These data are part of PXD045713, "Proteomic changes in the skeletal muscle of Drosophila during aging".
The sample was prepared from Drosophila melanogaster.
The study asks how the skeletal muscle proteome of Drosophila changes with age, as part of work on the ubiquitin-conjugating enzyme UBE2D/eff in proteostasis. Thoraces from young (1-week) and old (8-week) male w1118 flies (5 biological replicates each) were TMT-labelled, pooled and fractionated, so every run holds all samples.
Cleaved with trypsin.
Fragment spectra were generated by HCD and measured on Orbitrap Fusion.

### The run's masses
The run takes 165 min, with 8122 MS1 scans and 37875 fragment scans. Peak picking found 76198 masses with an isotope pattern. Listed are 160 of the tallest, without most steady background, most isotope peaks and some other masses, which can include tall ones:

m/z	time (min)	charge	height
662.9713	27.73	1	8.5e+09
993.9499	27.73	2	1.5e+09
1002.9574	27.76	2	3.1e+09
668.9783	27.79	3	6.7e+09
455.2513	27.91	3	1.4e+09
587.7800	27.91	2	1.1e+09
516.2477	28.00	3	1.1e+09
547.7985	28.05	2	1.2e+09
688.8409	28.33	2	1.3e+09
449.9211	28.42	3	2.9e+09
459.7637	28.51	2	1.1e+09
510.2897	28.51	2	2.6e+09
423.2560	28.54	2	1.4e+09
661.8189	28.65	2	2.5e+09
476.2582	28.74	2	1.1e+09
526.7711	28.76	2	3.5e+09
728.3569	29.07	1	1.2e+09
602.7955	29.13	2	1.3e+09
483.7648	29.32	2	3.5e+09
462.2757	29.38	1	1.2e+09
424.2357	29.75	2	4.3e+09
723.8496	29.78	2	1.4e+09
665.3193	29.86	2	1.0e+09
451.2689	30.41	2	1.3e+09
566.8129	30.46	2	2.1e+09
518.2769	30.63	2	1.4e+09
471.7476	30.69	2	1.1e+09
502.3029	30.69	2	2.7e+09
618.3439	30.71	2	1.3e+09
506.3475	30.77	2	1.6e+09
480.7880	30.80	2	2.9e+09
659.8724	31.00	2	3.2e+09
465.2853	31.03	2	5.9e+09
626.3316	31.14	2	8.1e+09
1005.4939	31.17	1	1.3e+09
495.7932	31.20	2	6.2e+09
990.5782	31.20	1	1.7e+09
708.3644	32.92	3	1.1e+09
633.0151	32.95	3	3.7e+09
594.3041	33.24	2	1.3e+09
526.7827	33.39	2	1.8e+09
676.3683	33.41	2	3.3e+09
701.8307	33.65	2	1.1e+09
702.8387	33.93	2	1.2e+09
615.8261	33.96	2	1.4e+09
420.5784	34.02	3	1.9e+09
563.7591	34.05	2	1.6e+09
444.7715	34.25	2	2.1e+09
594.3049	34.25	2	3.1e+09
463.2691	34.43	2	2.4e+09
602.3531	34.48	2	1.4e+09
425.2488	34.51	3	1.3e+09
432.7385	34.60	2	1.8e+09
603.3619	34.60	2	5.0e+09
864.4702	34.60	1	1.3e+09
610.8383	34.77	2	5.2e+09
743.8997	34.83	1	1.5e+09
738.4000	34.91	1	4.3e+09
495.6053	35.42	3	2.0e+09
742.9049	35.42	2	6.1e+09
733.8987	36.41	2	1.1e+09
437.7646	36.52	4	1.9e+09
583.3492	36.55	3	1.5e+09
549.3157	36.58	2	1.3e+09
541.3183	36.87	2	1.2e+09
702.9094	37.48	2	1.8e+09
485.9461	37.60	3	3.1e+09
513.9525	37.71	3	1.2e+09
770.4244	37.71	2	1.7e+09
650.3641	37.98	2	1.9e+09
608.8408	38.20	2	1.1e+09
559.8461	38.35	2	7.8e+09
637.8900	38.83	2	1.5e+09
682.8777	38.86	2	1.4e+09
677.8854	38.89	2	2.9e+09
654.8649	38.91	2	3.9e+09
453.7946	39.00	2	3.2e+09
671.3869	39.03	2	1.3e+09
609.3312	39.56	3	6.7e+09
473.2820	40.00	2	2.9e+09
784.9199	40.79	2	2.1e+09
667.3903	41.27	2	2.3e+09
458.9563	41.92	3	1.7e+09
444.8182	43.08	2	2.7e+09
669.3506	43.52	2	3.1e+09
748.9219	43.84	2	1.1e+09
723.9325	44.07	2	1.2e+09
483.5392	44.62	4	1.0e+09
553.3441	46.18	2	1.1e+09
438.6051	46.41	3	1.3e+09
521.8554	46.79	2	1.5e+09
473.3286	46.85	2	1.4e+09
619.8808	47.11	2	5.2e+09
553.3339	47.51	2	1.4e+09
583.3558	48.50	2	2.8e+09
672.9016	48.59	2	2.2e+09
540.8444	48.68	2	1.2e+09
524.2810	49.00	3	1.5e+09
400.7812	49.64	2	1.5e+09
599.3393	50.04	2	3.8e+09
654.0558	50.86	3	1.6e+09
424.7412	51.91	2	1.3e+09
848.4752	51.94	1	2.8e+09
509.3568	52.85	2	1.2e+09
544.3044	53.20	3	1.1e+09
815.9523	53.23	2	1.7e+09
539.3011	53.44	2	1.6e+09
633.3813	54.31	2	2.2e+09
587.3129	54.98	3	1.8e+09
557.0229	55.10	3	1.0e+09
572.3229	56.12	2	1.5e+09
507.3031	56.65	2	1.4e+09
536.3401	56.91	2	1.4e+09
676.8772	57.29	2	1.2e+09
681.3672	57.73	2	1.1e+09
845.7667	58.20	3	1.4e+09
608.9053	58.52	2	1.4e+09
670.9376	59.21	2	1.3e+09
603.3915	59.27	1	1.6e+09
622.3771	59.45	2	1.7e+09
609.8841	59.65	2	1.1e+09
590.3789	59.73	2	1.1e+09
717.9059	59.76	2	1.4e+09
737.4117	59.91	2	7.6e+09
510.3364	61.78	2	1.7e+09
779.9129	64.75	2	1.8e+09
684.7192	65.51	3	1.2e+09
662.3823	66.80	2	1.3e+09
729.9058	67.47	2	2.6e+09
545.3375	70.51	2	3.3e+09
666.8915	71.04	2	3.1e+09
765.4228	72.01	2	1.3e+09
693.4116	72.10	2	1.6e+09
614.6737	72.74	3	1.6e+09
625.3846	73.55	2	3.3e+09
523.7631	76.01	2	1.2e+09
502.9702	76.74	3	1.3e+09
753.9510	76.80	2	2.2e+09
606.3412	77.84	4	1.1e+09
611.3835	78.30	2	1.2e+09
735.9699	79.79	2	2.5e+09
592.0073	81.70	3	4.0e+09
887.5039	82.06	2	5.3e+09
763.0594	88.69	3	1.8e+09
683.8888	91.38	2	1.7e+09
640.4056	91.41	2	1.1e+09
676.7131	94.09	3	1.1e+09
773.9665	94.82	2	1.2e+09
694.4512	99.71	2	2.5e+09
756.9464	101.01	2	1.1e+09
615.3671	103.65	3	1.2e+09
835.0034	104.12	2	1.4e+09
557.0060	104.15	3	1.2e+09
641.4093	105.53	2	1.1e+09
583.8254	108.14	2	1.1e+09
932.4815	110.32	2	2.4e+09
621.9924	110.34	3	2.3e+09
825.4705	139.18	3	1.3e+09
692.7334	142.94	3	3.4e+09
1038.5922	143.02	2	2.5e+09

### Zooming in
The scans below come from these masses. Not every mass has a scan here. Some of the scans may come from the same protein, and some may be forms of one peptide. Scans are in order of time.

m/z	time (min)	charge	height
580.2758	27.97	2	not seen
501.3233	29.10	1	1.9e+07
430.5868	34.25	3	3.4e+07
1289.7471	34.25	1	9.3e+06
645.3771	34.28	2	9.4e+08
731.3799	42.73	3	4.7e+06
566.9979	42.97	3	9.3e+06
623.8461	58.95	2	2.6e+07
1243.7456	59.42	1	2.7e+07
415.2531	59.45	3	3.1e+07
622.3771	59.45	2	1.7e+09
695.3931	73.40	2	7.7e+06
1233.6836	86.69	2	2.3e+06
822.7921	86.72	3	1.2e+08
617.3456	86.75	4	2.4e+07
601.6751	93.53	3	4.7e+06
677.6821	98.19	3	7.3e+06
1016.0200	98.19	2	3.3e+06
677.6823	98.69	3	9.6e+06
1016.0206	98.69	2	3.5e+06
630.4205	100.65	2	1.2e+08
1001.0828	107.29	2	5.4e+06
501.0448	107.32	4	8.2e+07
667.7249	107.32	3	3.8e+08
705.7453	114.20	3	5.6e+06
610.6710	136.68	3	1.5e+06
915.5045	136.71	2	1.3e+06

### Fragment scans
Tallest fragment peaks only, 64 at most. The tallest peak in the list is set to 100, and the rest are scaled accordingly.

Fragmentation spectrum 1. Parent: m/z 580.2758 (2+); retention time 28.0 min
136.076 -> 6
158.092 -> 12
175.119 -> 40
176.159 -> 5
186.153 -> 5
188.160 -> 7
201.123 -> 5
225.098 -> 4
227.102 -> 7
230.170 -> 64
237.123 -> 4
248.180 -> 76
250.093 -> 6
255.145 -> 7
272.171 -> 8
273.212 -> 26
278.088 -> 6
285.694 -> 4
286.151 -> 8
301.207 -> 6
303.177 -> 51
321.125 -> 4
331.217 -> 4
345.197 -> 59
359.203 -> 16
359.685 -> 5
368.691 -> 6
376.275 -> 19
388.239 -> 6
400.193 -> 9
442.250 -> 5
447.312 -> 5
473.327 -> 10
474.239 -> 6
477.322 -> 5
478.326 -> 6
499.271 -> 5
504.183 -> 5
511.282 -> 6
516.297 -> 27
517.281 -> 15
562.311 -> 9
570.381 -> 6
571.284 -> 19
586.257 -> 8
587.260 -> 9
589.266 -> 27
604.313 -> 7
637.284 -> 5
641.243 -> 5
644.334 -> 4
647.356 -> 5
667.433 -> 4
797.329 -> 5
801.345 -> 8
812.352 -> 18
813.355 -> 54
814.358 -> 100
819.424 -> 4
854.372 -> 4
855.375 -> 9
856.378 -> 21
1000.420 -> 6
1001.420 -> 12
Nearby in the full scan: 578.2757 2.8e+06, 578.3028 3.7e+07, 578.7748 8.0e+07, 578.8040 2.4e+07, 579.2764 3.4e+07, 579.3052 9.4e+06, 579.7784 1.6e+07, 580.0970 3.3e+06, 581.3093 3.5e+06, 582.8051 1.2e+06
Sequence: (tmt)-EDDPDSPR
P(correct): 85%
Other candidates: (tmt)-DEDPDSPR (10%)
Two adjacent residues could be the other way round.
Source protein: Hulk, isoform F (hlk, E1JGY6)
Annotated peaks, assuming the first:
158.09,y1-NH3
175.12,y1
230.17,intact tag
255.15,y2-NH3
272.17,y2
331.22,a1
359.20,y3
474.24,b2
571.28,y5
589.27,b3
801.35,b5

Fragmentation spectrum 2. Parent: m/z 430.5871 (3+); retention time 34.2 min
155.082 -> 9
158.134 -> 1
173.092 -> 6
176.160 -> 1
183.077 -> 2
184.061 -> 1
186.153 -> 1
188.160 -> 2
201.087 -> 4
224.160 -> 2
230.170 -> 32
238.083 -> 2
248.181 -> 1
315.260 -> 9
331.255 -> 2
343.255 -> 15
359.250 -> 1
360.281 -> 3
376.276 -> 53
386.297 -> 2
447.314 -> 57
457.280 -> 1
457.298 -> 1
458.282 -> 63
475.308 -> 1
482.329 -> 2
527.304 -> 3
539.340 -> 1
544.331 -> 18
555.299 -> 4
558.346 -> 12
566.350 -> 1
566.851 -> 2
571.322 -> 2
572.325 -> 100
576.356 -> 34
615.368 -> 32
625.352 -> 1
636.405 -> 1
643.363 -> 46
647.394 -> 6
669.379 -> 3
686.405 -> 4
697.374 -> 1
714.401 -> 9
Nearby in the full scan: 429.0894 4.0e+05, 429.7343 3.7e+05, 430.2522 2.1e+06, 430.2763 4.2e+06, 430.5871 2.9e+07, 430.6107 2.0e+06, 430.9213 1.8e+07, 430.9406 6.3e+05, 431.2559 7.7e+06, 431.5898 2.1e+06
Sequence: (tmt)-IDNAAEAK(tmt)
P(correct): 99%
Source protein: Hulk, isoform F (hlk, E1JGY6)
Annotated peaks:
173.09,internal AE-CO
183.08,internal AE-H2O
201.09,internal AE
224.16,y2^2
230.17,intact tag
315.26,a1
343.26,b1
359.25,y1-NH3
376.28,y1
447.31,y2
458.28,b2
544.33,a3
555.30,b3-NH3
558.35,y3-H2O
572.33,b3
576.36,y3
615.37,a4
625.35,b4-H2O
643.36,b4
647.39,y4
686.41,a5
697.37,b5-NH3
714.40,b5

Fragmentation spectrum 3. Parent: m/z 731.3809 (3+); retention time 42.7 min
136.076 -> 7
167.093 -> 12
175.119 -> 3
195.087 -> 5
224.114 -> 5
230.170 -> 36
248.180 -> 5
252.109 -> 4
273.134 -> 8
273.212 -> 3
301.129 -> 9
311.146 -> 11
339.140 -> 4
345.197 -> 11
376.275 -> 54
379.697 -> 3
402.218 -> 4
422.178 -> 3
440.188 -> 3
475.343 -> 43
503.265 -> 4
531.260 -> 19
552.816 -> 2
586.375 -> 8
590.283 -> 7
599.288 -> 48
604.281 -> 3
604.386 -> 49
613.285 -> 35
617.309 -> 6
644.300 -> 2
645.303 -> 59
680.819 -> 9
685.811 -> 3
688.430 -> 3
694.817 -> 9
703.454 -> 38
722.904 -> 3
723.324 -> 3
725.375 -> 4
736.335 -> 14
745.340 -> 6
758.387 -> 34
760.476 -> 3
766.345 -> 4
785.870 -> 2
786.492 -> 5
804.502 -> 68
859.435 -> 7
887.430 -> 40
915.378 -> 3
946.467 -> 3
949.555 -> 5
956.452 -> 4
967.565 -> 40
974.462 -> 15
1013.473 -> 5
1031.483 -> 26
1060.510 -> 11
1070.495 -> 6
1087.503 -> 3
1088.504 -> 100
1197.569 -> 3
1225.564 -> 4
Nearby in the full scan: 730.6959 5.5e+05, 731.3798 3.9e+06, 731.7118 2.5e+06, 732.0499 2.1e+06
Sequence: (tmt)-DGENIESGGHYTVEVK(tmt)
P(correct): 99%
Source protein: Bent, isoform F (bt, D1YSG0)
Annotated peaks:
136.08,immonium Y
167.09,internal GH-CO
195.09,internal GH
230.17,intact tag
252.11,internal GGH
273.13,internal HY-CO
301.13,internal HY
339.14,internal SGGH
345.20,b1
376.28,y1
402.22,b2
475.34,y2
503.27,a3
531.26,b3
552.82,y7^2
586.38,y3-H2O
604.28,b10-H2O^2
604.39,y3
613.29,b10^2
617.31,a4
645.30,b4
685.81,b11-H2O^2
694.82,b11^2
703.45,y4
725.38,prec-H2O^3
736.34,b12-H2O^2
745.34,b12^2
758.39,b5
785.87,b13-H2O^2
786.49,y5-H2O
804.50,y5
859.44,a6
887.43,b6
946.47,a7
949.56,y6-H2O
956.45,b7-H2O
967.57,y6
974.46,b7
1013.47,b8-H2O
1031.48,b8
1060.51,a9
1070.50,b9-H2O
1088.50,b9
1197.57,a10
1225.56,b10

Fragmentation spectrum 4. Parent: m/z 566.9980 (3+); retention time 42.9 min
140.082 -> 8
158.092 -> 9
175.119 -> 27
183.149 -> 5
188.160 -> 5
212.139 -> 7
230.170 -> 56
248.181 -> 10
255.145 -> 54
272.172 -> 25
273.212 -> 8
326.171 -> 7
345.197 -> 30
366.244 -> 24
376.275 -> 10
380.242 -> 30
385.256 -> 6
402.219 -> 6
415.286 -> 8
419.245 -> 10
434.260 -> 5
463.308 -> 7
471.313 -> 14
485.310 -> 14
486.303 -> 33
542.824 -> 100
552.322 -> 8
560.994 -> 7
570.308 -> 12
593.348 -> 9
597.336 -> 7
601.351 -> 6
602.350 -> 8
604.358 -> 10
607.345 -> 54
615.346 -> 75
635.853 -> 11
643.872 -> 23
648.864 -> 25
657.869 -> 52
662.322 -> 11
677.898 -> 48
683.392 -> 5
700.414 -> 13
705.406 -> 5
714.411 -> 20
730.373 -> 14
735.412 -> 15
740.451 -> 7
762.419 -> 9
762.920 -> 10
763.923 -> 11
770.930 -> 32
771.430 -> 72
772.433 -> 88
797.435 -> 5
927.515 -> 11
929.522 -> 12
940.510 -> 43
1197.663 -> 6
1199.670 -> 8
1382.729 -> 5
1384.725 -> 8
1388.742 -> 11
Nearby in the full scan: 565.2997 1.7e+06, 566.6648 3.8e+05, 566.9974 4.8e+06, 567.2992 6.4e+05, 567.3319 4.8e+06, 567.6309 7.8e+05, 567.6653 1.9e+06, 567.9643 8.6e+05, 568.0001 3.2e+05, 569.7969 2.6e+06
Sequence: (tmt)-DGK(tmt)PIDETLPR
P(correct): 99%
Source protein: Bent, isoform F (bt, D1YSG0)
Annotated peaks:
158.09,y1-NH3
175.12,y1
230.17,intact tag
255.15,y2-NH3
272.17,y2
326.17,internal PID
345.20,b1
380.24,b3^2
385.26,y3
402.22,b2
415.29,internal GK(tmt)
485.31,b5^2
486.30,y4
542.82,b6^2
560.99,prec-H2O^3
597.34,y5-H2O
607.35,b7^2
615.35,y5
648.86,b8-H2O^2
657.87,b8^2
677.90,y10^2
705.41,b9-H2O^2
714.41,b9^2
730.37,y6
940.51,y8

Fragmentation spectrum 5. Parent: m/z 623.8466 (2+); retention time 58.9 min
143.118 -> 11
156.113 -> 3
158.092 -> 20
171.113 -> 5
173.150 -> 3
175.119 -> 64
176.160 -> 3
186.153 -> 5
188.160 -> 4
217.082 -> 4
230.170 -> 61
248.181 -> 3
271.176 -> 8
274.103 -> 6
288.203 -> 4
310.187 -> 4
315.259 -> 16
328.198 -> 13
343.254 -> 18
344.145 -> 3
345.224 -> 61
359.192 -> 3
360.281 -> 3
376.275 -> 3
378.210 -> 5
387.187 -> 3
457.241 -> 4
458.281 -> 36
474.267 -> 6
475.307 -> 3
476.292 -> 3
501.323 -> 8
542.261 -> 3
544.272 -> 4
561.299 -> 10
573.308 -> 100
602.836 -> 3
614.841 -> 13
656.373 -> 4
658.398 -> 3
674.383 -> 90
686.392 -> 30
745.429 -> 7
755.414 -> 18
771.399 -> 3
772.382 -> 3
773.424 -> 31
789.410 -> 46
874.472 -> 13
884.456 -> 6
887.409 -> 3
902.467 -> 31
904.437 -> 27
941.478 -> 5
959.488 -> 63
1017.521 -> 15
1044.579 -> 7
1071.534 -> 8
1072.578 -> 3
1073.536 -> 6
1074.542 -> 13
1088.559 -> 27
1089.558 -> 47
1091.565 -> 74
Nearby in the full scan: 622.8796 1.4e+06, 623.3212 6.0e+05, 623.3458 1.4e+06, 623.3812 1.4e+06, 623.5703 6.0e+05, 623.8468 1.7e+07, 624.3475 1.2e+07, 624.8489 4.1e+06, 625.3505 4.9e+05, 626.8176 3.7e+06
Sequence: (tmt)-LDDLSEGIR
P(correct): 99%
Source protein: Probable cytochrome P450 4ac2 (Cyp4ac2, Q9VMS8)
Annotated peaks:
143.12,internal GI-CO
158.09,y1-NH3
171.11,internal GI
175.12,y1
217.08,internal SE
230.17,intact tag
271.18,y2-NH3
274.10,internal SEG
288.20,y2
315.26,a1
328.20,y3-NH3
343.25,b1
344.15,internal DDL
345.22,y3
387.19,internal LSEG
457.24,y4-NH3
458.28,b2
474.27,y4
544.27,y5-NH3
561.30,y5
573.31,b3
614.84,prec-H2O^2
656.37,y6-H2O
658.40,a4
674.38,y6
686.39,b4
745.43,a5
755.41,b5-H2O
771.40,y7-H2O
772.38,y7-NH3
773.42,b5
789.41,y7
874.47,a6
884.46,b6-H2O
887.41,y8-NH3
902.47,b6
904.44,y8
941.48,b7-H2O
959.49,b7
1044.58,a8
1072.58,b8

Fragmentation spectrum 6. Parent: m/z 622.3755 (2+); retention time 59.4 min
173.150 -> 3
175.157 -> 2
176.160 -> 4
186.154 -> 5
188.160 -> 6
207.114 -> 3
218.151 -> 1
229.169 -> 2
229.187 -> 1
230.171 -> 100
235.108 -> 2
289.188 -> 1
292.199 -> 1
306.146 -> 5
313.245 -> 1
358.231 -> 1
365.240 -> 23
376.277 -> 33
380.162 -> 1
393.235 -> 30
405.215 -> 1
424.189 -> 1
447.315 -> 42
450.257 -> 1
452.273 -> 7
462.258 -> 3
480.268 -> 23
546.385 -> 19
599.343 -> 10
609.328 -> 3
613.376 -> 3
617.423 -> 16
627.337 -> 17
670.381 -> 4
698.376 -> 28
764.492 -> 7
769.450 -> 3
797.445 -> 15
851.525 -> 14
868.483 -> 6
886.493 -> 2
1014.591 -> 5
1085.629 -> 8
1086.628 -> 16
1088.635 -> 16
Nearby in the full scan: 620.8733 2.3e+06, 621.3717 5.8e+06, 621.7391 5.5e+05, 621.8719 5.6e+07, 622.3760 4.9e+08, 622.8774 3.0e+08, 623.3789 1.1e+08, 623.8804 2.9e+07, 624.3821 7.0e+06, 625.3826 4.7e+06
Sequence: (tmt)-YSFAVAK(tmt)
P(correct): 99%
Source protein: Bent, isoform F (bt, D1YSG0)
Annotated peaks:
207.11,internal SF-CO
230.17,intact tag
235.11,internal SF
306.15,internal SFA
365.24,a1
376.28,y1
393.24,b1
405.22,internal SFAV
447.32,y2
452.27,a2
462.26,b2-H2O
480.27,b2
546.39,y3
599.34,a3
609.33,b3-H2O
613.38,prec-H2O^2
617.42,y4
627.34,b3
670.38,a4
698.38,b4
764.49,y5
769.45,a5
797.45,b5
851.53,y6
868.48,b6

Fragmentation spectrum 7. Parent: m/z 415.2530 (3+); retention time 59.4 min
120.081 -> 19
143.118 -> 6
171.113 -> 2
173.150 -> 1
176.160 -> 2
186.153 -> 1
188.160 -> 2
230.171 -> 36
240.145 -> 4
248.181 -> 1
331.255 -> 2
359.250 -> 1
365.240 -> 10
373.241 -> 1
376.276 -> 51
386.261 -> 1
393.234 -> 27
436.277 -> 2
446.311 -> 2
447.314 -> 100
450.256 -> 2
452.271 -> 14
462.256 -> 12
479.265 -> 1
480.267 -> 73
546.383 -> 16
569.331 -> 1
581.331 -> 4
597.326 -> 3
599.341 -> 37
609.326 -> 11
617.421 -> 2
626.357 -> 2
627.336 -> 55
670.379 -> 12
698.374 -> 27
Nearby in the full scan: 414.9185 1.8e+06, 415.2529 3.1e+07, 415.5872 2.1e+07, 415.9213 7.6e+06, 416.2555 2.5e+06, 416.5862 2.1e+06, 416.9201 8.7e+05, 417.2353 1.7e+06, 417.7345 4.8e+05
Same neutral mass as scan 6, in a different charge state and at about the same time. Shared peaks include that scan's b1, b2, b3, b4, y1, y2, y3 and y4.
Sequence: (tmt)-YSFAVAK(tmt)
P(correct): 99%
Source protein: Bent, isoform F (bt, D1YSG0)
Annotated peaks:
120.08,immonium F
143.12,internal AV-CO
171.11,internal AV
230.17,intact tag
359.25,y1-NH3
365.24,a1
376.28,y1
393.23,b1
447.31,y2
452.27,a2
462.26,b2-H2O
480.27,b2
546.38,y3
599.34,a3
609.33,b3-H2O
617.42,y4
627.34,b3
670.38,a4
698.37,b4

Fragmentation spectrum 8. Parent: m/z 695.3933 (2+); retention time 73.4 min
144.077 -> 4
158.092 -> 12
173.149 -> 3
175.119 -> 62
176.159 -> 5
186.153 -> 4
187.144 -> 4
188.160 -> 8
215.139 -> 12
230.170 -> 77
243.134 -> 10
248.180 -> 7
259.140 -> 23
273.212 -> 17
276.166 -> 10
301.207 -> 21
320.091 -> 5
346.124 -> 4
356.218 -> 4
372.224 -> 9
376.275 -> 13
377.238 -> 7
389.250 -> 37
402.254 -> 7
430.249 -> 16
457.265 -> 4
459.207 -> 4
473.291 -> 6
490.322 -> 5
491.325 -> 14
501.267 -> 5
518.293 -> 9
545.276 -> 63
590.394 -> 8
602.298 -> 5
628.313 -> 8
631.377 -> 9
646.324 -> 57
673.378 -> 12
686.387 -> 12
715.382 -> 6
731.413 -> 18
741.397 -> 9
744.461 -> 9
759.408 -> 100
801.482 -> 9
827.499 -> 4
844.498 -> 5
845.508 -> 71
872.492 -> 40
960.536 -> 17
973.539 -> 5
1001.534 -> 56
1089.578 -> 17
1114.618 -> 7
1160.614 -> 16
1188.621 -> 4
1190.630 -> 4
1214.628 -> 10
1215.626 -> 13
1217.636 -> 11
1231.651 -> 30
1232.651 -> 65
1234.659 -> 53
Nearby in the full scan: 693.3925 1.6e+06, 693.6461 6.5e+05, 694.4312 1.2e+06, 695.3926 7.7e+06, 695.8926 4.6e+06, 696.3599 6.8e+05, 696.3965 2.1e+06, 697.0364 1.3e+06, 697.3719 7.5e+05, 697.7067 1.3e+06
Sequence: (tmt)-AEDTLIELTR
P(correct): 99%
Source protein: FXNA-like protease (Dmel\CG10062, A0A0B4KEU8)
Annotated peaks:
158.09,y1-NH3
175.12,y1
187.14,internal TL-CO
215.14,internal TL
230.17,intact tag
243.13,internal IE
259.14,y2-NH3
273.21,a1
276.17,y2
301.21,b1
346.12,internal EDT
356.22,internal LIE
372.22,y3-NH3
389.25,y3
402.25,a2
430.25,b2
457.27,internal TLIE
459.21,internal EDTL
501.27,y4-NH3
518.29,y4
545.28,b3
628.31,b4-H2O
631.38,y5
646.32,b4
686.39,prec-H2O^2
731.41,a5
741.40,b5-H2O
744.46,y6
759.41,b5
827.50,y7-H2O
844.50,a6
845.51,y7
872.49,b6
960.54,y8
973.54,a7
1001.53,b7
1089.58,y9
1114.62,b8

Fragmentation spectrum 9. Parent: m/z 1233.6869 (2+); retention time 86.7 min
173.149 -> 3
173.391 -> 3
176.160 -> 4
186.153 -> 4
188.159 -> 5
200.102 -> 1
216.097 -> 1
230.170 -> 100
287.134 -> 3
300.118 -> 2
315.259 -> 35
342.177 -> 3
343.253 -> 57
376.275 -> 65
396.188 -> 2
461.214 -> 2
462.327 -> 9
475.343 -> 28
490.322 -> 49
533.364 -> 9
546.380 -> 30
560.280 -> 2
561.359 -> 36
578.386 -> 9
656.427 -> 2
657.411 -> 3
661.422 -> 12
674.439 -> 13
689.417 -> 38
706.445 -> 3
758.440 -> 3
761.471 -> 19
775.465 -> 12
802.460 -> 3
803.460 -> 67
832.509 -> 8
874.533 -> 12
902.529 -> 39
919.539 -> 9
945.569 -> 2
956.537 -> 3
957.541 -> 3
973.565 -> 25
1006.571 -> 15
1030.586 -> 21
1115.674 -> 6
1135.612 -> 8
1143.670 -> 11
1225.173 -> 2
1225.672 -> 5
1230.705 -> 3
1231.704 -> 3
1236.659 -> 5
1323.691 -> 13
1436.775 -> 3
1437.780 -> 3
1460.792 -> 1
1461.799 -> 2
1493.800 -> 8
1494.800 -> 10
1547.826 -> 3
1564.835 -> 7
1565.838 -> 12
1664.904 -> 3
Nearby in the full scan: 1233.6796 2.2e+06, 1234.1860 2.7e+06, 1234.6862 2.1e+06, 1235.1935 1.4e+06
Sequence: (tmt)-IFAQNVAGLSTESSASQAVK(tmt)
P(correct): 99%
Source protein: Bent, isoform F (bt, D1YSG0)
Annotated peaks:
200.10,internal AQ
216.10,internal SQ
230.17,intact tag
287.13,internal ASQ
315.26,a1
342.18,internal QNV
343.25,b1
376.28,y1
461.21,internal FAQN
462.33,a2
475.34,y2
490.32,b2
533.36,a3
546.38,y3
561.36,b3
656.43,y4-H2O
657.41,y4-NH3
661.42,a4
674.44,y4
689.42,b4
761.47,y5
775.47,a5
803.46,b5
832.51,y6
874.53,a6
902.53,b6
919.54,y7
945.57,a7
956.54,b7-NH3
957.54,b7-NH3 M+1
973.57,b7
1006.57,y8
1030.59,b8
1115.67,a9
1135.61,y9
1143.67,b9
1225.17,prec-NH3^2
1230.71,b10
1231.70,b10 M+1
1236.66,y10
1323.69,y11
1436.78,y12
1437.78,y12 M+1
1460.79,b12
1461.80,b12 M+1
1493.80,y13
1494.80,y13 M+1
1547.83,b13
1564.84,y14
1565.84,y14 M+1

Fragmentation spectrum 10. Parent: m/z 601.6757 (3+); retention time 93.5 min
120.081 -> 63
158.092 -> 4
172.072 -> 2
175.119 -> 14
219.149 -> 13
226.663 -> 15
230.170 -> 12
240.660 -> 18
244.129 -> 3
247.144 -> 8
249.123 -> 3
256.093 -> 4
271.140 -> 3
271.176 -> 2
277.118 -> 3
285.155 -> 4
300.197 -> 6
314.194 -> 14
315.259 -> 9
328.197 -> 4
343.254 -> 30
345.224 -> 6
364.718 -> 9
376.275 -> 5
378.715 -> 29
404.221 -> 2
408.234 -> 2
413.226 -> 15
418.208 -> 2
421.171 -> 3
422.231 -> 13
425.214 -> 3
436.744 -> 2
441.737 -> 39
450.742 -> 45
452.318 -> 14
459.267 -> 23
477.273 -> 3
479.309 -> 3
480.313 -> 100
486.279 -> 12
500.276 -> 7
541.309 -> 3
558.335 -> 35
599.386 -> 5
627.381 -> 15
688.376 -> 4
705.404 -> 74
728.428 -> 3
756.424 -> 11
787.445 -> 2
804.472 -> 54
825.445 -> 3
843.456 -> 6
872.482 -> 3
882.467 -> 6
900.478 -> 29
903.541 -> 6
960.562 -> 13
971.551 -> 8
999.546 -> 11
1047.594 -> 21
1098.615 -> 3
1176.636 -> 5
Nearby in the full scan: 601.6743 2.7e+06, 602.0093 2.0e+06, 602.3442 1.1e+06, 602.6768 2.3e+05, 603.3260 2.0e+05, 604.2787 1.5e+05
Sequence: (tmt)-LHFESGVVFVNGLR
P(correct): 99%
Source protein: GM08326p (GstE8, Q8T8R2)
Annotated peaks:
120.08,immonium F
158.09,y1-NH3
172.07,internal NG
175.12,y1
219.15,internal VF-CO
230.17,intact tag
240.66,b2^2
244.13,internal SGV
247.14,internal VF
249.12,internal FE-CO
271.14,internal VNG
271.18,y2-NH3
277.12,internal FE
285.16,internal NGL
314.19,b3^2
315.26,a1
328.20,y3-NH3
343.25,b1
345.22,y3
378.72,b4^2
413.23,b5-H2O^2
418.21,internal FVNG
421.17,internal FESG
422.23,b5^2
441.74,b6-H2O^2
450.74,b6^2
452.32,a2
459.27,y4
480.31,b2
500.28,b7^2
541.31,y5-NH3
558.34,y5
599.39,a3
627.38,b3
688.38,y6-NH3
705.40,y6
728.43,a4
756.42,b4
787.45,y7-NH3
804.47,y7
825.45,b5-H2O
843.46,b5
872.48,a6
882.47,b6-H2O
900.48,b6
903.54,y8
960.56,y9
971.55,a7
999.55,b7
1047.59,y10
1098.62,b8
1176.64,y11

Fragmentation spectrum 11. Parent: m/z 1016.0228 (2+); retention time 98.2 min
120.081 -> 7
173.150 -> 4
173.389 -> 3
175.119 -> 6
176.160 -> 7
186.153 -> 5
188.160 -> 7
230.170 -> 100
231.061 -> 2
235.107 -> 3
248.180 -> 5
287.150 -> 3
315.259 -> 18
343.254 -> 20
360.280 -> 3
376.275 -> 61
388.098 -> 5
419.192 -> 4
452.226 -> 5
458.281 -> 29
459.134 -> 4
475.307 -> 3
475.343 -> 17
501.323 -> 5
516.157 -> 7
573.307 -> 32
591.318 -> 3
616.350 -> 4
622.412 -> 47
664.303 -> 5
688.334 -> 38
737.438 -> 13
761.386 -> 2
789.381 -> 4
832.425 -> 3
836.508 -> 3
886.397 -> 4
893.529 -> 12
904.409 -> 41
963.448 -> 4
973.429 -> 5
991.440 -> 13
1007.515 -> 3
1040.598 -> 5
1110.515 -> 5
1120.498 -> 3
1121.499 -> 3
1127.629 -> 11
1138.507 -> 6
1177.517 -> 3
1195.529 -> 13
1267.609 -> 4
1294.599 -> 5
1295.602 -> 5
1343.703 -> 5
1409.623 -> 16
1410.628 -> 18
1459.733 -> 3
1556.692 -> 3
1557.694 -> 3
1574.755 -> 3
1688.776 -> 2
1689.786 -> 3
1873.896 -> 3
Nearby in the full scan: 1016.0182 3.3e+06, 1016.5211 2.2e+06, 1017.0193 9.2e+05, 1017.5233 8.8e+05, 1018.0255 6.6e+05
Sequence: (tmt)-IDDDTDSFGVDFVK(tmt)
P(correct): 99%
Source protein: Hulk, isoform F (hlk, E1JGY6)
Annotated peaks:
120.08,immonium F
230.17,intact tag
231.06,internal DD
235.11,internal SF
315.26,a1
343.25,b1
376.28,y1
419.19,internal FGVD
458.28,b2
475.34,y2
573.31,b3
622.41,y3
688.33,b4
737.44,y4
761.39,a5
789.38,b5
836.51,y5
886.40,b6-H2O
893.53,y6
904.41,b6
963.45,a7
973.43,b7-H2O
991.44,b7
1040.60,y7
1110.52,a8
1120.50,b8-H2O
1121.50,b8-H2O M+1
1127.63,y8
1138.51,b8
1177.52,b9-H2O
1195.53,b9
1294.60,b10
1295.60,b10 M+1
1343.70,y10
1409.62,b11
1410.63,b11 M+1
1556.69,b12
1557.69,b12 M+1
1688.78,y13
1689.79,y13 M+1

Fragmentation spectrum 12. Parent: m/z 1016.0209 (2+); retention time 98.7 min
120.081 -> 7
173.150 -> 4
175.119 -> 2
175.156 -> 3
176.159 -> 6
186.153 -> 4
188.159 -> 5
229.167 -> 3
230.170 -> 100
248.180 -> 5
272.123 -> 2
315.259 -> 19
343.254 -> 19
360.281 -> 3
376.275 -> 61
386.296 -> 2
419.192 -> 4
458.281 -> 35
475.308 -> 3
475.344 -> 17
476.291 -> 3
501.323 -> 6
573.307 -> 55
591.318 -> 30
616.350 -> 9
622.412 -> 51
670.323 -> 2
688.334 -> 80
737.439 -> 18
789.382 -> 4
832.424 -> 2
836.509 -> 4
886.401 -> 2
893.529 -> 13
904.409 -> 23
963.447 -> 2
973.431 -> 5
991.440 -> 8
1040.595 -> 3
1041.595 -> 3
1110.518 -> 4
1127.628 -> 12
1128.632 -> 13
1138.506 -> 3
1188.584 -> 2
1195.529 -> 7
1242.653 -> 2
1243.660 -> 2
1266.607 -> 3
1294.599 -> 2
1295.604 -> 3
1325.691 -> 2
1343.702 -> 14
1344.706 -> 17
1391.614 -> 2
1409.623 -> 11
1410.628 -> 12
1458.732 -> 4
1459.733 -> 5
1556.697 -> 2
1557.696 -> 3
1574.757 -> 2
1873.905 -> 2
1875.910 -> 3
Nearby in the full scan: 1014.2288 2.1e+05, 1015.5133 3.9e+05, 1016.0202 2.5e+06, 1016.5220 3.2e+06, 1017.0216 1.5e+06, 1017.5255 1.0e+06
Same precursor as scan 11 and at about the same time. Recurring here: scan 11's y2, y3, y4, y5, y6, y7, y8 and y10.
Sequence: (tmt)-IDDDTDSFGVDFVK(tmt)
P(correct): 99%
Source protein: Hulk, isoform F (hlk, E1JGY6)
Annotated peaks:
120.08,immonium F
230.17,intact tag
272.12,internal GVD
315.26,a1
343.25,b1
376.28,y1
419.19,internal FGVD
458.28,b2
475.34,y2
573.31,b3
622.41,y3
670.32,b4-H2O
688.33,b4
737.44,y4
789.38,b5
836.51,y5
886.40,b6-H2O
893.53,y6
904.41,b6
963.45,a7
973.43,b7-H2O
991.44,b7
1040.60,y7
1041.60,y7 M+1
1110.52,a8
1127.63,y8
1128.63,y8 M+1
1138.51,b8
1195.53,b9
1242.65,y9
1243.66,y9 M+1
1266.61,a10
1294.60,b10
1325.69,y10-H2O
1343.70,y10
1344.71,y10 M+1
1391.61,b11-H2O
1409.62,b11
1410.63,b11 M+1
1458.73,y11
1459.73,y11 M+1
1556.70,b12
1557.70,b12 M+1

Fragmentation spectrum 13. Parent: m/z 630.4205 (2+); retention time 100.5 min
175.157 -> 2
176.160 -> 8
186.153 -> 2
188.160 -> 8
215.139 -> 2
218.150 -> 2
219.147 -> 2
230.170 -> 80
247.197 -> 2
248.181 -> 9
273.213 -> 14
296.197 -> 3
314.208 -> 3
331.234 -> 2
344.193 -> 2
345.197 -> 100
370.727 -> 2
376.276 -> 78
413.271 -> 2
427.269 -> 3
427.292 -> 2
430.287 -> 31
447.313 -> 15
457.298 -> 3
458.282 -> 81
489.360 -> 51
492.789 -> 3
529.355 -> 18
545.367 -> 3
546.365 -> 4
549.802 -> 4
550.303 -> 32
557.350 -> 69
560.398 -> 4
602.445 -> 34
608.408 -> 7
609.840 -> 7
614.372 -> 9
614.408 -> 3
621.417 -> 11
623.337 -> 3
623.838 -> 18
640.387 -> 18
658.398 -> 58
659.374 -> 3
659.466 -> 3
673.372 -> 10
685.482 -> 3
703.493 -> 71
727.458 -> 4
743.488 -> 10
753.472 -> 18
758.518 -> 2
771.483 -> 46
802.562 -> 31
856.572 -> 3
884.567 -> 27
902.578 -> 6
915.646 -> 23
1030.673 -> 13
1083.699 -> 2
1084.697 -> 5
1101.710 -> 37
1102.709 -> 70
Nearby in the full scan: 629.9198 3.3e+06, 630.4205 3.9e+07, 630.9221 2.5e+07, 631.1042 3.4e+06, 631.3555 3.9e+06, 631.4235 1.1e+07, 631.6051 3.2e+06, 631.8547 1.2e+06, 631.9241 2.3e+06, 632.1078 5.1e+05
Sequence: (tmt)-DLVTLLK(tmt)
P(correct): 99%
Source protein: GM08326p (GstE8, Q8T8R2)
Annotated peaks:
215.14,internal TL
230.17,intact tag
296.20,internal LVT-H2O
314.21,internal LVT
345.20,b1
376.28,y1
427.29,internal LVTL
430.29,a2
458.28,b2
489.36,y2
529.36,a3
557.35,b3
602.45,y3
621.42,prec-H2O^2
640.39,b4-H2O
658.40,b4
685.48,y4-H2O
703.49,y4
743.49,a5
753.47,b5-H2O
771.48,b5
802.56,y5
856.57,a6
884.57,b6
915.65,y6

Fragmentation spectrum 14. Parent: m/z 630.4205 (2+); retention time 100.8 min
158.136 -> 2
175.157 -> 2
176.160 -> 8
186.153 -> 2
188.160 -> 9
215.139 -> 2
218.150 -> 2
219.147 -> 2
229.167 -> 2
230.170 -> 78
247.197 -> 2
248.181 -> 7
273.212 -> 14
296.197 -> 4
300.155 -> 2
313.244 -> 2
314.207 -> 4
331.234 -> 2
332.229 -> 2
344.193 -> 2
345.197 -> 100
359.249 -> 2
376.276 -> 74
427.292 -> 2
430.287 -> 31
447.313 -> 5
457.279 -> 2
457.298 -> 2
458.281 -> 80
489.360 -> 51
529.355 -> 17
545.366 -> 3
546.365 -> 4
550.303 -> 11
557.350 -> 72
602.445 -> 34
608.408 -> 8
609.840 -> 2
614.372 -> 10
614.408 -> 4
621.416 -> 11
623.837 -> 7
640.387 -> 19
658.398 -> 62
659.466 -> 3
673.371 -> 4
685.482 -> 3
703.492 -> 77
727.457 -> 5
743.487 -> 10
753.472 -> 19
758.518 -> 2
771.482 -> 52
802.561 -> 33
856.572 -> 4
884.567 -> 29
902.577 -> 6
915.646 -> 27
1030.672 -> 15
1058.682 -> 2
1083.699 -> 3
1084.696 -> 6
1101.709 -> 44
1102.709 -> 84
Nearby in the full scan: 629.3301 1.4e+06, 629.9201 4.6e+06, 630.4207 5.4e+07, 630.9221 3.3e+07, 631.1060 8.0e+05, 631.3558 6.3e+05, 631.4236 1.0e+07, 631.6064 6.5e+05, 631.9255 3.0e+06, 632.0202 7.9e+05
Same precursor as scan 13 and at about the same time. The peaks in common include that scan's b5, b6, y1, y2, y3, y4, y5 and y6.
Sequence: (tmt)-DLVTLLK(tmt)
P(correct): 99%
Source protein: GM08326p (GstE8, Q8T8R2)
Annotated peaks:
215.14,internal TL
230.17,intact tag
296.20,internal LVT-H2O
314.21,internal LVT
345.20,b1
359.25,y1-NH3
376.28,y1
427.29,internal LVTL
430.29,a2
458.28,b2
489.36,y2
529.36,a3
557.35,b3
602.45,y3
621.42,prec-H2O^2
640.39,b4-H2O
658.40,b4
685.48,y4-H2O
703.49,y4
743.49,a5
753.47,b5-H2O
771.48,b5
802.56,y5
856.57,a6
884.57,b6
915.65,y6

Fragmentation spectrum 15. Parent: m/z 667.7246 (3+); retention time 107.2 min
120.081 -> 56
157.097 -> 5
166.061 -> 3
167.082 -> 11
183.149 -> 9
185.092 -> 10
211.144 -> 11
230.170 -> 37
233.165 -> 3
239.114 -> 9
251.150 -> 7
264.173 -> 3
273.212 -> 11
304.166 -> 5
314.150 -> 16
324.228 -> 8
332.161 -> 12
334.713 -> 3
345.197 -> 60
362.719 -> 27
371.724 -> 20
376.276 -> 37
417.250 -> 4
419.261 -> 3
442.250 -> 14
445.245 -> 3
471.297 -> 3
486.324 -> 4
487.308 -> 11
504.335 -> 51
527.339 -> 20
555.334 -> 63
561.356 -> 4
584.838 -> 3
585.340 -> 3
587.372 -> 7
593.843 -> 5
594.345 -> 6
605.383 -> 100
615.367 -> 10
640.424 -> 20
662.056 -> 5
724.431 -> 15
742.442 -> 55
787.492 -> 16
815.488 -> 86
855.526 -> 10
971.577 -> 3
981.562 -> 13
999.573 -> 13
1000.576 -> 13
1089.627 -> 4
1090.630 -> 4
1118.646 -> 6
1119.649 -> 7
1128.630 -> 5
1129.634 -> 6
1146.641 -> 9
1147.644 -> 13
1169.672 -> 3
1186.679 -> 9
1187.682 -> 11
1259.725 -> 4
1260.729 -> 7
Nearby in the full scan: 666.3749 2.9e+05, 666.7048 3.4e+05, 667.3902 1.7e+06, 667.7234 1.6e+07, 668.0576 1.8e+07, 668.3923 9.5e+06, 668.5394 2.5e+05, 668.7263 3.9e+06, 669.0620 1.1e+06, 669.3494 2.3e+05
Sequence: (tmt)-DPILFPSFIHTQK(tmt)
P(correct): 99%
Source protein: Catalase (Cat, P17336)
Annotated peaks:
120.08,immonium F
157.10,internal PS-CO
167.08,internal PS-H2O
183.15,internal PI-CO
185.09,internal PS
211.14,internal PI
230.17,intact tag
239.11,internal HT
251.15,internal IH
314.15,internal FPS-H2O
324.23,internal PIL
332.16,internal FPS
345.20,b1
362.72,y4-H2O^2
371.72,y4^2
376.28,y1
419.26,y5-H2O^2
442.25,b2
445.25,internal LFPS
471.30,internal PILF
486.32,y2-H2O
487.31,y2-NH3
504.34,y2
527.34,a3
555.33,b3
584.84,y8-H2O^2
585.34,y8-H2O^2 M+1
587.37,y3-H2O
593.84,y8^2
594.35,y8^2 M+1
605.38,y3
662.06,prec-NH3^3
724.43,y4-H2O
742.44,y4
787.49,a5
815.49,b5
855.53,y5
971.58,a7
981.56,b7-H2O
999.57,b7
1000.58,b7 M+1
1089.63,y7
1090.63,y7 M+1
1118.65,a8
1119.65,a8 M+1
1128.63,b8-H2O
1129.63,b8-H2O M+1
1146.64,b8
1147.64,b8 M+1
1186.68,y8
1187.68,y8 M+1
1259.73,b9

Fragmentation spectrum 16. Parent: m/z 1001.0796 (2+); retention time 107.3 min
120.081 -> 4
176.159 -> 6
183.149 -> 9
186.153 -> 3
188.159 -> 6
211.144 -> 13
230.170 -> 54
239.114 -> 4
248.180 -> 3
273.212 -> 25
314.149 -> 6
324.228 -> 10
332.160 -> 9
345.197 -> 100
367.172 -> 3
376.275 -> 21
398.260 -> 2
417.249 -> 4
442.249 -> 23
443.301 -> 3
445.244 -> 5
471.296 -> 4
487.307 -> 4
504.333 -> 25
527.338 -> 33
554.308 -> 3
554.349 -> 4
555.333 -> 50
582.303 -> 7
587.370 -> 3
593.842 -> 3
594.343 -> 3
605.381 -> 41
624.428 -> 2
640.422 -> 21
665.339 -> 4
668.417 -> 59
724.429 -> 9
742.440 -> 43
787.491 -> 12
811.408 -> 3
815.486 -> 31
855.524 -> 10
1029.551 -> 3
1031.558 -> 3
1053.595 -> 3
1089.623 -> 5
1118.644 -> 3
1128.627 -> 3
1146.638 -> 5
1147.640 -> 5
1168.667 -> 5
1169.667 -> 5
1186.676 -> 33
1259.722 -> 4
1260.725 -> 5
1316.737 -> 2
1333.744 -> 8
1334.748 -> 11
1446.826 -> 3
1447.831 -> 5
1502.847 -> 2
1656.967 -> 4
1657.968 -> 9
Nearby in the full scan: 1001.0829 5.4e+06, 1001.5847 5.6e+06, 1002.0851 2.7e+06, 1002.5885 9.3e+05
Same neutral mass as scan 15, in a different charge state and at about the same time. Recurring here: scan 15's y1, y2, y3, y4, y5, y7, y8 and y8^2.
Sequence: (tmt)-DPILFPSFIHTQK(tmt)
P(correct): 99%
Source protein: Catalase (Cat, P17336)
Annotated peaks:
120.08,immonium F
183.15,internal PI-CO
211.14,internal PI
230.17,intact tag
239.11,internal HT
314.15,internal FPS-H2O
324.23,internal PIL
332.16,internal FPS
345.20,b1
367.17,internal HTQ
376.28,y1
442.25,b2
445.24,internal LFPS
471.30,internal PILF
487.31,y2-NH3
504.33,y2
527.34,a3
555.33,b3
582.30,internal PSFIH
587.37,y3-H2O
593.84,y8^2
594.34,y8^2 M+1
605.38,y3
640.42,a4
668.42,b4
724.43,y4-H2O
742.44,y4
787.49,a5
815.49,b5
855.52,y5
1089.62,y7
1118.64,a8
1128.63,b8-H2O
1146.64,b8
1147.64,b8 M+1
1168.67,y8-H2O
1169.67,y8-H2O M+1
1186.68,y8
1259.72,b9
1260.73,b9 M+1
1333.74,y9
1334.75,y9 M+1
1446.83,y10
1447.83,y10 M+1
1656.97,y12

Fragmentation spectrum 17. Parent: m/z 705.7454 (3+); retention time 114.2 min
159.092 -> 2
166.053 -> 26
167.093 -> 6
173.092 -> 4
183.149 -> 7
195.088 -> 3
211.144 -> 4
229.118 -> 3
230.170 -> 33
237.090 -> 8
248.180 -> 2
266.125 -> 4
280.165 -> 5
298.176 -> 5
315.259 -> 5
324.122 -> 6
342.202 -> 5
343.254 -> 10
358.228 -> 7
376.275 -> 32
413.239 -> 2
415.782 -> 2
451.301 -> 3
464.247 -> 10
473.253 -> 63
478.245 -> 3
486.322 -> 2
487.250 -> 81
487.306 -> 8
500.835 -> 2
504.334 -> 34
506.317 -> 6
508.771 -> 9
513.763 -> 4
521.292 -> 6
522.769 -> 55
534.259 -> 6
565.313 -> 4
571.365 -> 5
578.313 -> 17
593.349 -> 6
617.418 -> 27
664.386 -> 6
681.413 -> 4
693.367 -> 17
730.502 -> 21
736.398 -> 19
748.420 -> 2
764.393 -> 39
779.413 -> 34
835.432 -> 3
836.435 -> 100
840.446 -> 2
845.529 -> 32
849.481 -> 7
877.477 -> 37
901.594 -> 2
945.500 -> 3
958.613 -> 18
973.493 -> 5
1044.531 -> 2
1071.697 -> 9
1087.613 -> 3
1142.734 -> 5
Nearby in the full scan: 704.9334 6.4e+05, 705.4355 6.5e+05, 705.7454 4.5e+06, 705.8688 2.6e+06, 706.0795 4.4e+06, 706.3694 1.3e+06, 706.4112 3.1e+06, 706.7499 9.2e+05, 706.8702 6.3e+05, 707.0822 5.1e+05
Sequence: (tmt)-LYSADGHALIDLLQK(tmt)
P(correct): 99%
Source protein: Nicotinate phosphoribosyltransferase (Naprt, Q9VQX4)
Annotated peaks:
167.09,internal GH-CO
195.09,internal GH
229.12,internal ID
230.17,intact tag
266.13,internal GHA
315.26,a1
342.20,internal LID
343.25,b1
376.28,y1
413.24,internal ALID
478.25,b7-H2O^2
486.32,y2-H2O
487.25,b7^2
487.31,y2-NH3
504.33,y2
506.32,b2
513.76,b8-H2O^2
522.77,b8^2
593.35,b3
617.42,y3
664.39,b4
693.37,b11^2
730.50,y4
779.41,b5
836.44,b6
845.53,y5
945.50,a7
958.61,y6
973.49,b7
1044.53,b8
1071.70,y7
1142.73,y8

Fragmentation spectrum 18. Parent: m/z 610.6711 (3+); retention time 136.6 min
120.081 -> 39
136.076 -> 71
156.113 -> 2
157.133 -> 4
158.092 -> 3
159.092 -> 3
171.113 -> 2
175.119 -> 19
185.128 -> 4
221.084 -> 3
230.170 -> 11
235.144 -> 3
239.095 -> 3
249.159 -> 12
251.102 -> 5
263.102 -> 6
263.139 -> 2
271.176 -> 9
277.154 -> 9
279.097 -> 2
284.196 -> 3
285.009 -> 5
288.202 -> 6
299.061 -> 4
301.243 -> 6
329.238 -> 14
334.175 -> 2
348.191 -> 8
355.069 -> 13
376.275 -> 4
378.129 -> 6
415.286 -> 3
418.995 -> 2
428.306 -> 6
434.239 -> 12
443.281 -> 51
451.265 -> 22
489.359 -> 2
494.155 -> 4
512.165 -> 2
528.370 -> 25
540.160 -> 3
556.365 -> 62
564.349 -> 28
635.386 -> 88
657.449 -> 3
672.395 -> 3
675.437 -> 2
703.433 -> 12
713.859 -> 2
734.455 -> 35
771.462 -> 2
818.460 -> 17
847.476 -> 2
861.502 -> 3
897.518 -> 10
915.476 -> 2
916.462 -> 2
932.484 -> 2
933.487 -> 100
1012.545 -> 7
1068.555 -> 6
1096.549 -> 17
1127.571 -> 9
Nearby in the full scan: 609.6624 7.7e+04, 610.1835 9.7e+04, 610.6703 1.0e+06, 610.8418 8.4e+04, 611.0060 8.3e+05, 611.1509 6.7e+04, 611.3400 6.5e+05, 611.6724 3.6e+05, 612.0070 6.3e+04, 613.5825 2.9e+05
Sequence: (tmt)-VNIFDDYVAIYIR
P(correct): 99%
Source protein: Bent, isoform F (bt, D1YSG0)
Annotated peaks:
120.08,immonium F
136.08,immonium Y
157.13,internal AI-CO
158.09,y1-NH3
171.11,internal VA
175.12,y1
185.13,internal AI
230.17,intact tag
235.14,internal YV-CO
249.16,internal IY-CO
251.10,internal DY-CO
263.10,internal FD
263.14,internal YV
271.18,y2-NH3
277.15,internal IY
279.10,internal DY
284.20,internal VAI
288.20,y2
301.24,a1
329.24,b1
334.18,internal YVA
348.19,internal AIY
378.13,internal FDD
415.29,a2
434.24,y3-NH3
443.28,b2
451.27,y3
528.37,a3
556.37,b3
564.35,y4
635.39,y5
675.44,a4
703.43,b4
734.46,y6
818.46,b5
897.52,y7
915.48,b6-H2O
916.46,b6-NH3
933.49,b6
1012.55,y8
1068.56,a7
1096.55,b7
1127.57,y9

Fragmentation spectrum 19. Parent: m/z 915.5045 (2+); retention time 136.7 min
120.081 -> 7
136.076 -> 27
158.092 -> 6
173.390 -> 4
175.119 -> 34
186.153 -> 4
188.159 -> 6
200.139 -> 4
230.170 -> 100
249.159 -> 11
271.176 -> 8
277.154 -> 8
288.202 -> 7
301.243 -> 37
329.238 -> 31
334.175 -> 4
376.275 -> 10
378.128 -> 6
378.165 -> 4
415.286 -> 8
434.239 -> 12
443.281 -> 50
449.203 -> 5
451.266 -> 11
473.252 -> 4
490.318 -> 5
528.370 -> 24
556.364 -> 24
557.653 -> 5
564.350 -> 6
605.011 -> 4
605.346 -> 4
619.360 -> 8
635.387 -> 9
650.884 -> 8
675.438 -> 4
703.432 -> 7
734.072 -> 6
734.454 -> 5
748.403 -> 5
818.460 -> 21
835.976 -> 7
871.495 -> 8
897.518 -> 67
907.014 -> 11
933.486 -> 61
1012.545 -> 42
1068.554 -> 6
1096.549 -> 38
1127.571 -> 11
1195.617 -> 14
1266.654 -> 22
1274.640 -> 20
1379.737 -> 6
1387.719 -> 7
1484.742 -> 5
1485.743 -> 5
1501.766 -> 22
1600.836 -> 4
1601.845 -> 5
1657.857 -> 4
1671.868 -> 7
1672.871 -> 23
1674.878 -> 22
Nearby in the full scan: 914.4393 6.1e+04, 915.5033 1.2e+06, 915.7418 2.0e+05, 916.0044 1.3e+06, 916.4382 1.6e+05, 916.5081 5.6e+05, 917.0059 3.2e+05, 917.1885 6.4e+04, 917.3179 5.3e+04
Same neutral mass as scan 18, in a different charge state and at about the same time. Shared peaks include scan 18's y2, y3, y4, y5, y6, y7, y8 and y9.
Sequence: (tmt)-VNIFDDYVAIYIR
P(correct): 99%
Source protein: Bent, isoform F (bt, D1YSG0)
Annotated peaks:
120.08,immonium F
136.08,immonium Y
158.09,y1-NH3
175.12,y1
230.17,intact tag
249.16,internal IY-CO
271.18,y2-NH3
277.15,internal IY
288.20,y2
301.24,a1
329.24,b1
334.18,internal YVA
378.13,internal FDD
378.17,internal DYV
415.29,a2
434.24,y3-NH3
443.28,b2
449.20,internal DYVA
451.27,y3
528.37,a3
556.36,b3
564.35,y4
635.39,y5
675.44,a4
703.43,b4
734.45,y6
818.46,b5
897.52,y7
933.49,b6
1012.55,y8
1068.55,a7
1096.55,b7
1127.57,y9
1195.62,b8
1266.65,b9
1274.64,y10
1379.74,b10
1387.72,y11
1484.74,y12-NH3
1485.74,y12-NH3 M+1
1501.77,y12

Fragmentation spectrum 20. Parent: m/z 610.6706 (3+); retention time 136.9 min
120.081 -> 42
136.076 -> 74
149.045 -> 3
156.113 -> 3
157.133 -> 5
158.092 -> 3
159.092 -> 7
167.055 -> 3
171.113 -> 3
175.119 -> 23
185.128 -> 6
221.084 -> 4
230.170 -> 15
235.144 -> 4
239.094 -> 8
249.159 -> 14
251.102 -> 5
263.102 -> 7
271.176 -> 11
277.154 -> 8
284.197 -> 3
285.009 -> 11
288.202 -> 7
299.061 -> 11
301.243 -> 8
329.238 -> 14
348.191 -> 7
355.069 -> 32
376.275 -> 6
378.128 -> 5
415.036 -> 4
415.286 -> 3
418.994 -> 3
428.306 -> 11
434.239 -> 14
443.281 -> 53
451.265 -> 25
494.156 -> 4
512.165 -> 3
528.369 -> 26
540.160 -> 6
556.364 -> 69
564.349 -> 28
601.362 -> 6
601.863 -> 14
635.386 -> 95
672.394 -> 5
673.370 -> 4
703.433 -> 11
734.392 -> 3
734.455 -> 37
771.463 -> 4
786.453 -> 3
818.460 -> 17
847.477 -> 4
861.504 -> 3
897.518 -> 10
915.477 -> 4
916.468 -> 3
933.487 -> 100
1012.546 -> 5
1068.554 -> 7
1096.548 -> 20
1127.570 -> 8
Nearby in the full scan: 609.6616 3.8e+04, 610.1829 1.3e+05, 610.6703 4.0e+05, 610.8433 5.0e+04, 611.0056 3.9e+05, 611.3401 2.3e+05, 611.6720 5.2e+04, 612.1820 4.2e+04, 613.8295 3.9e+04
Same precursor as scan 18 and at about the same time. The peaks in common include scan 18's y2, y3, y4, y5, y6, y7, y8 and y9.
Sequence: (tmt)-VNIFDDYVAIYIR
P(correct): 99%
Source protein: Bent, isoform F (bt, D1YSG0)
Annotated peaks:
120.08,immonium F
136.08,immonium Y
157.13,internal AI-CO
158.09,y1-NH3
171.11,internal VA
175.12,y1
185.13,internal AI
230.17,intact tag
249.16,internal IY-CO
263.10,internal FD
271.18,y2-NH3
277.15,internal IY
284.20,internal VAI
288.20,y2
301.24,a1
329.24,b1
348.19,internal AIY
378.13,internal FDD
415.29,a2
434.24,y3-NH3
443.28,b2
451.27,y3
528.37,a3
556.36,b3
564.35,y4
635.39,y5
703.43,b4
734.46,y6
818.46,b5
897.52,y7
915.48,b6-H2O
916.47,b6-NH3
933.49,b6
1012.55,y8
1068.55,a7
1096.55,b7
1127.57,y9

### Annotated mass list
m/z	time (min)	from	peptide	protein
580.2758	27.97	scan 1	(tmt)-EDDPDSPR	hlk
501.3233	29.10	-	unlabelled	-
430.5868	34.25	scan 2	(tmt)-IDNAAEAK(tmt)	hlk
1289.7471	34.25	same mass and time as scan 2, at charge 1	(tmt)-IDNAAEAK(tmt)	hlk
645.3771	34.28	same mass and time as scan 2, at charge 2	(tmt)-IDNAAEAK(tmt)	hlk
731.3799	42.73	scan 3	(tmt)-DGENIESGGHYTVEVK(tmt)	Bent, isoform F (D1YSG0)
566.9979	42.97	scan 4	(tmt)-DGK(tmt)PIDETLPR	Bent, isoform F (D1YSG0)
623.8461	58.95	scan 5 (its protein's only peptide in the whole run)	(tmt)-LDDLSEGIR	Cyp4ac2 (rests on one peptide)
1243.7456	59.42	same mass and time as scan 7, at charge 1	(tmt)-YSFAVAK(tmt)	Bent, isoform F (D1YSG0)
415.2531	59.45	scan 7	(tmt)-YSFAVAK(tmt)	Bent, isoform F (D1YSG0)
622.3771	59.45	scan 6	(tmt)-YSFAVAK(tmt)	Bent, isoform F (D1YSG0)
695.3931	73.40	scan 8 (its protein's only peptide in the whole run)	(tmt)-AEDTLIELTR	FXNA-like protease (A0A0B4KEU8) (rests on one peptide)
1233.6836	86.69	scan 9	(tmt)-IFAQNVAGLSTESSASQAVK(tmt)	Bent, isoform F (D1YSG0)
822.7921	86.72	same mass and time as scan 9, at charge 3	(tmt)-IFAQNVAGLSTESSASQAVK(tmt)	Bent, isoform F (D1YSG0)
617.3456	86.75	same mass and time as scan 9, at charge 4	(tmt)-IFAQNVAGLSTESSASQAVK(tmt)	Bent, isoform F (D1YSG0)
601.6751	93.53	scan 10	(tmt)-LHFESGVVFVNGLR	GstE8
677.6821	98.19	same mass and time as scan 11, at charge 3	(tmt)-IDDDTDSFGVDFVK(tmt)	hlk
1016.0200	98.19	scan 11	(tmt)-IDDDTDSFGVDFVK(tmt)	hlk
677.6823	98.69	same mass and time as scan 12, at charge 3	(tmt)-IDDDTDSFGVDFVK(tmt)	hlk
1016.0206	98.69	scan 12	(tmt)-IDDDTDSFGVDFVK(tmt)	hlk
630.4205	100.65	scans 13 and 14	(tmt)-DLVTLLK(tmt)	GstE8
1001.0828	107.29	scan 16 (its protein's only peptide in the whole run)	(tmt)-DPILFPSFIHTQK(tmt)	Cat (rests on one peptide)
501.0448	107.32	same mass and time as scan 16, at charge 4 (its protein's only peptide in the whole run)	(tmt)-DPILFPSFIHTQK(tmt)	Cat (rests on one peptide)
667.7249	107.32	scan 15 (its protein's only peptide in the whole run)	(tmt)-DPILFPSFIHTQK(tmt)	Cat (rests on one peptide)
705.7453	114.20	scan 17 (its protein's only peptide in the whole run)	(tmt)-LYSADGHALIDLLQK(tmt)	Naprt (rests on one peptide)
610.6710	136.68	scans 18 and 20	(tmt)-VNIFDDYVAIYIR	Bent, isoform F (D1YSG0)
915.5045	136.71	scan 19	(tmt)-VNIFDDYVAIYIR	Bent, isoform F (D1YSG0)

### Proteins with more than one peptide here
- Scans 1, 2, 11 and 12: 3 peptides of Hulk, isoform F (hlk, E1JGY6). These scans cover residues 89-102, 647-654 and 1045-1052 of its 1786 residues.
- Scans 3, 4, 6, 7, 9, 18, 19 and 20: 5 peptides of Bent, isoform F (bt, D1YSG0). These scans cover residues 7399-7411, 7619-7638, 7780-7795, 8874-8884 and 8894-8900 of its 8933 residues.
- Scans 10, 13 and 14: 2 peptides of GM08326p (GstE8, Q8T8R2). These scans cover residues 101-114 and 209-215 of its 223 residues.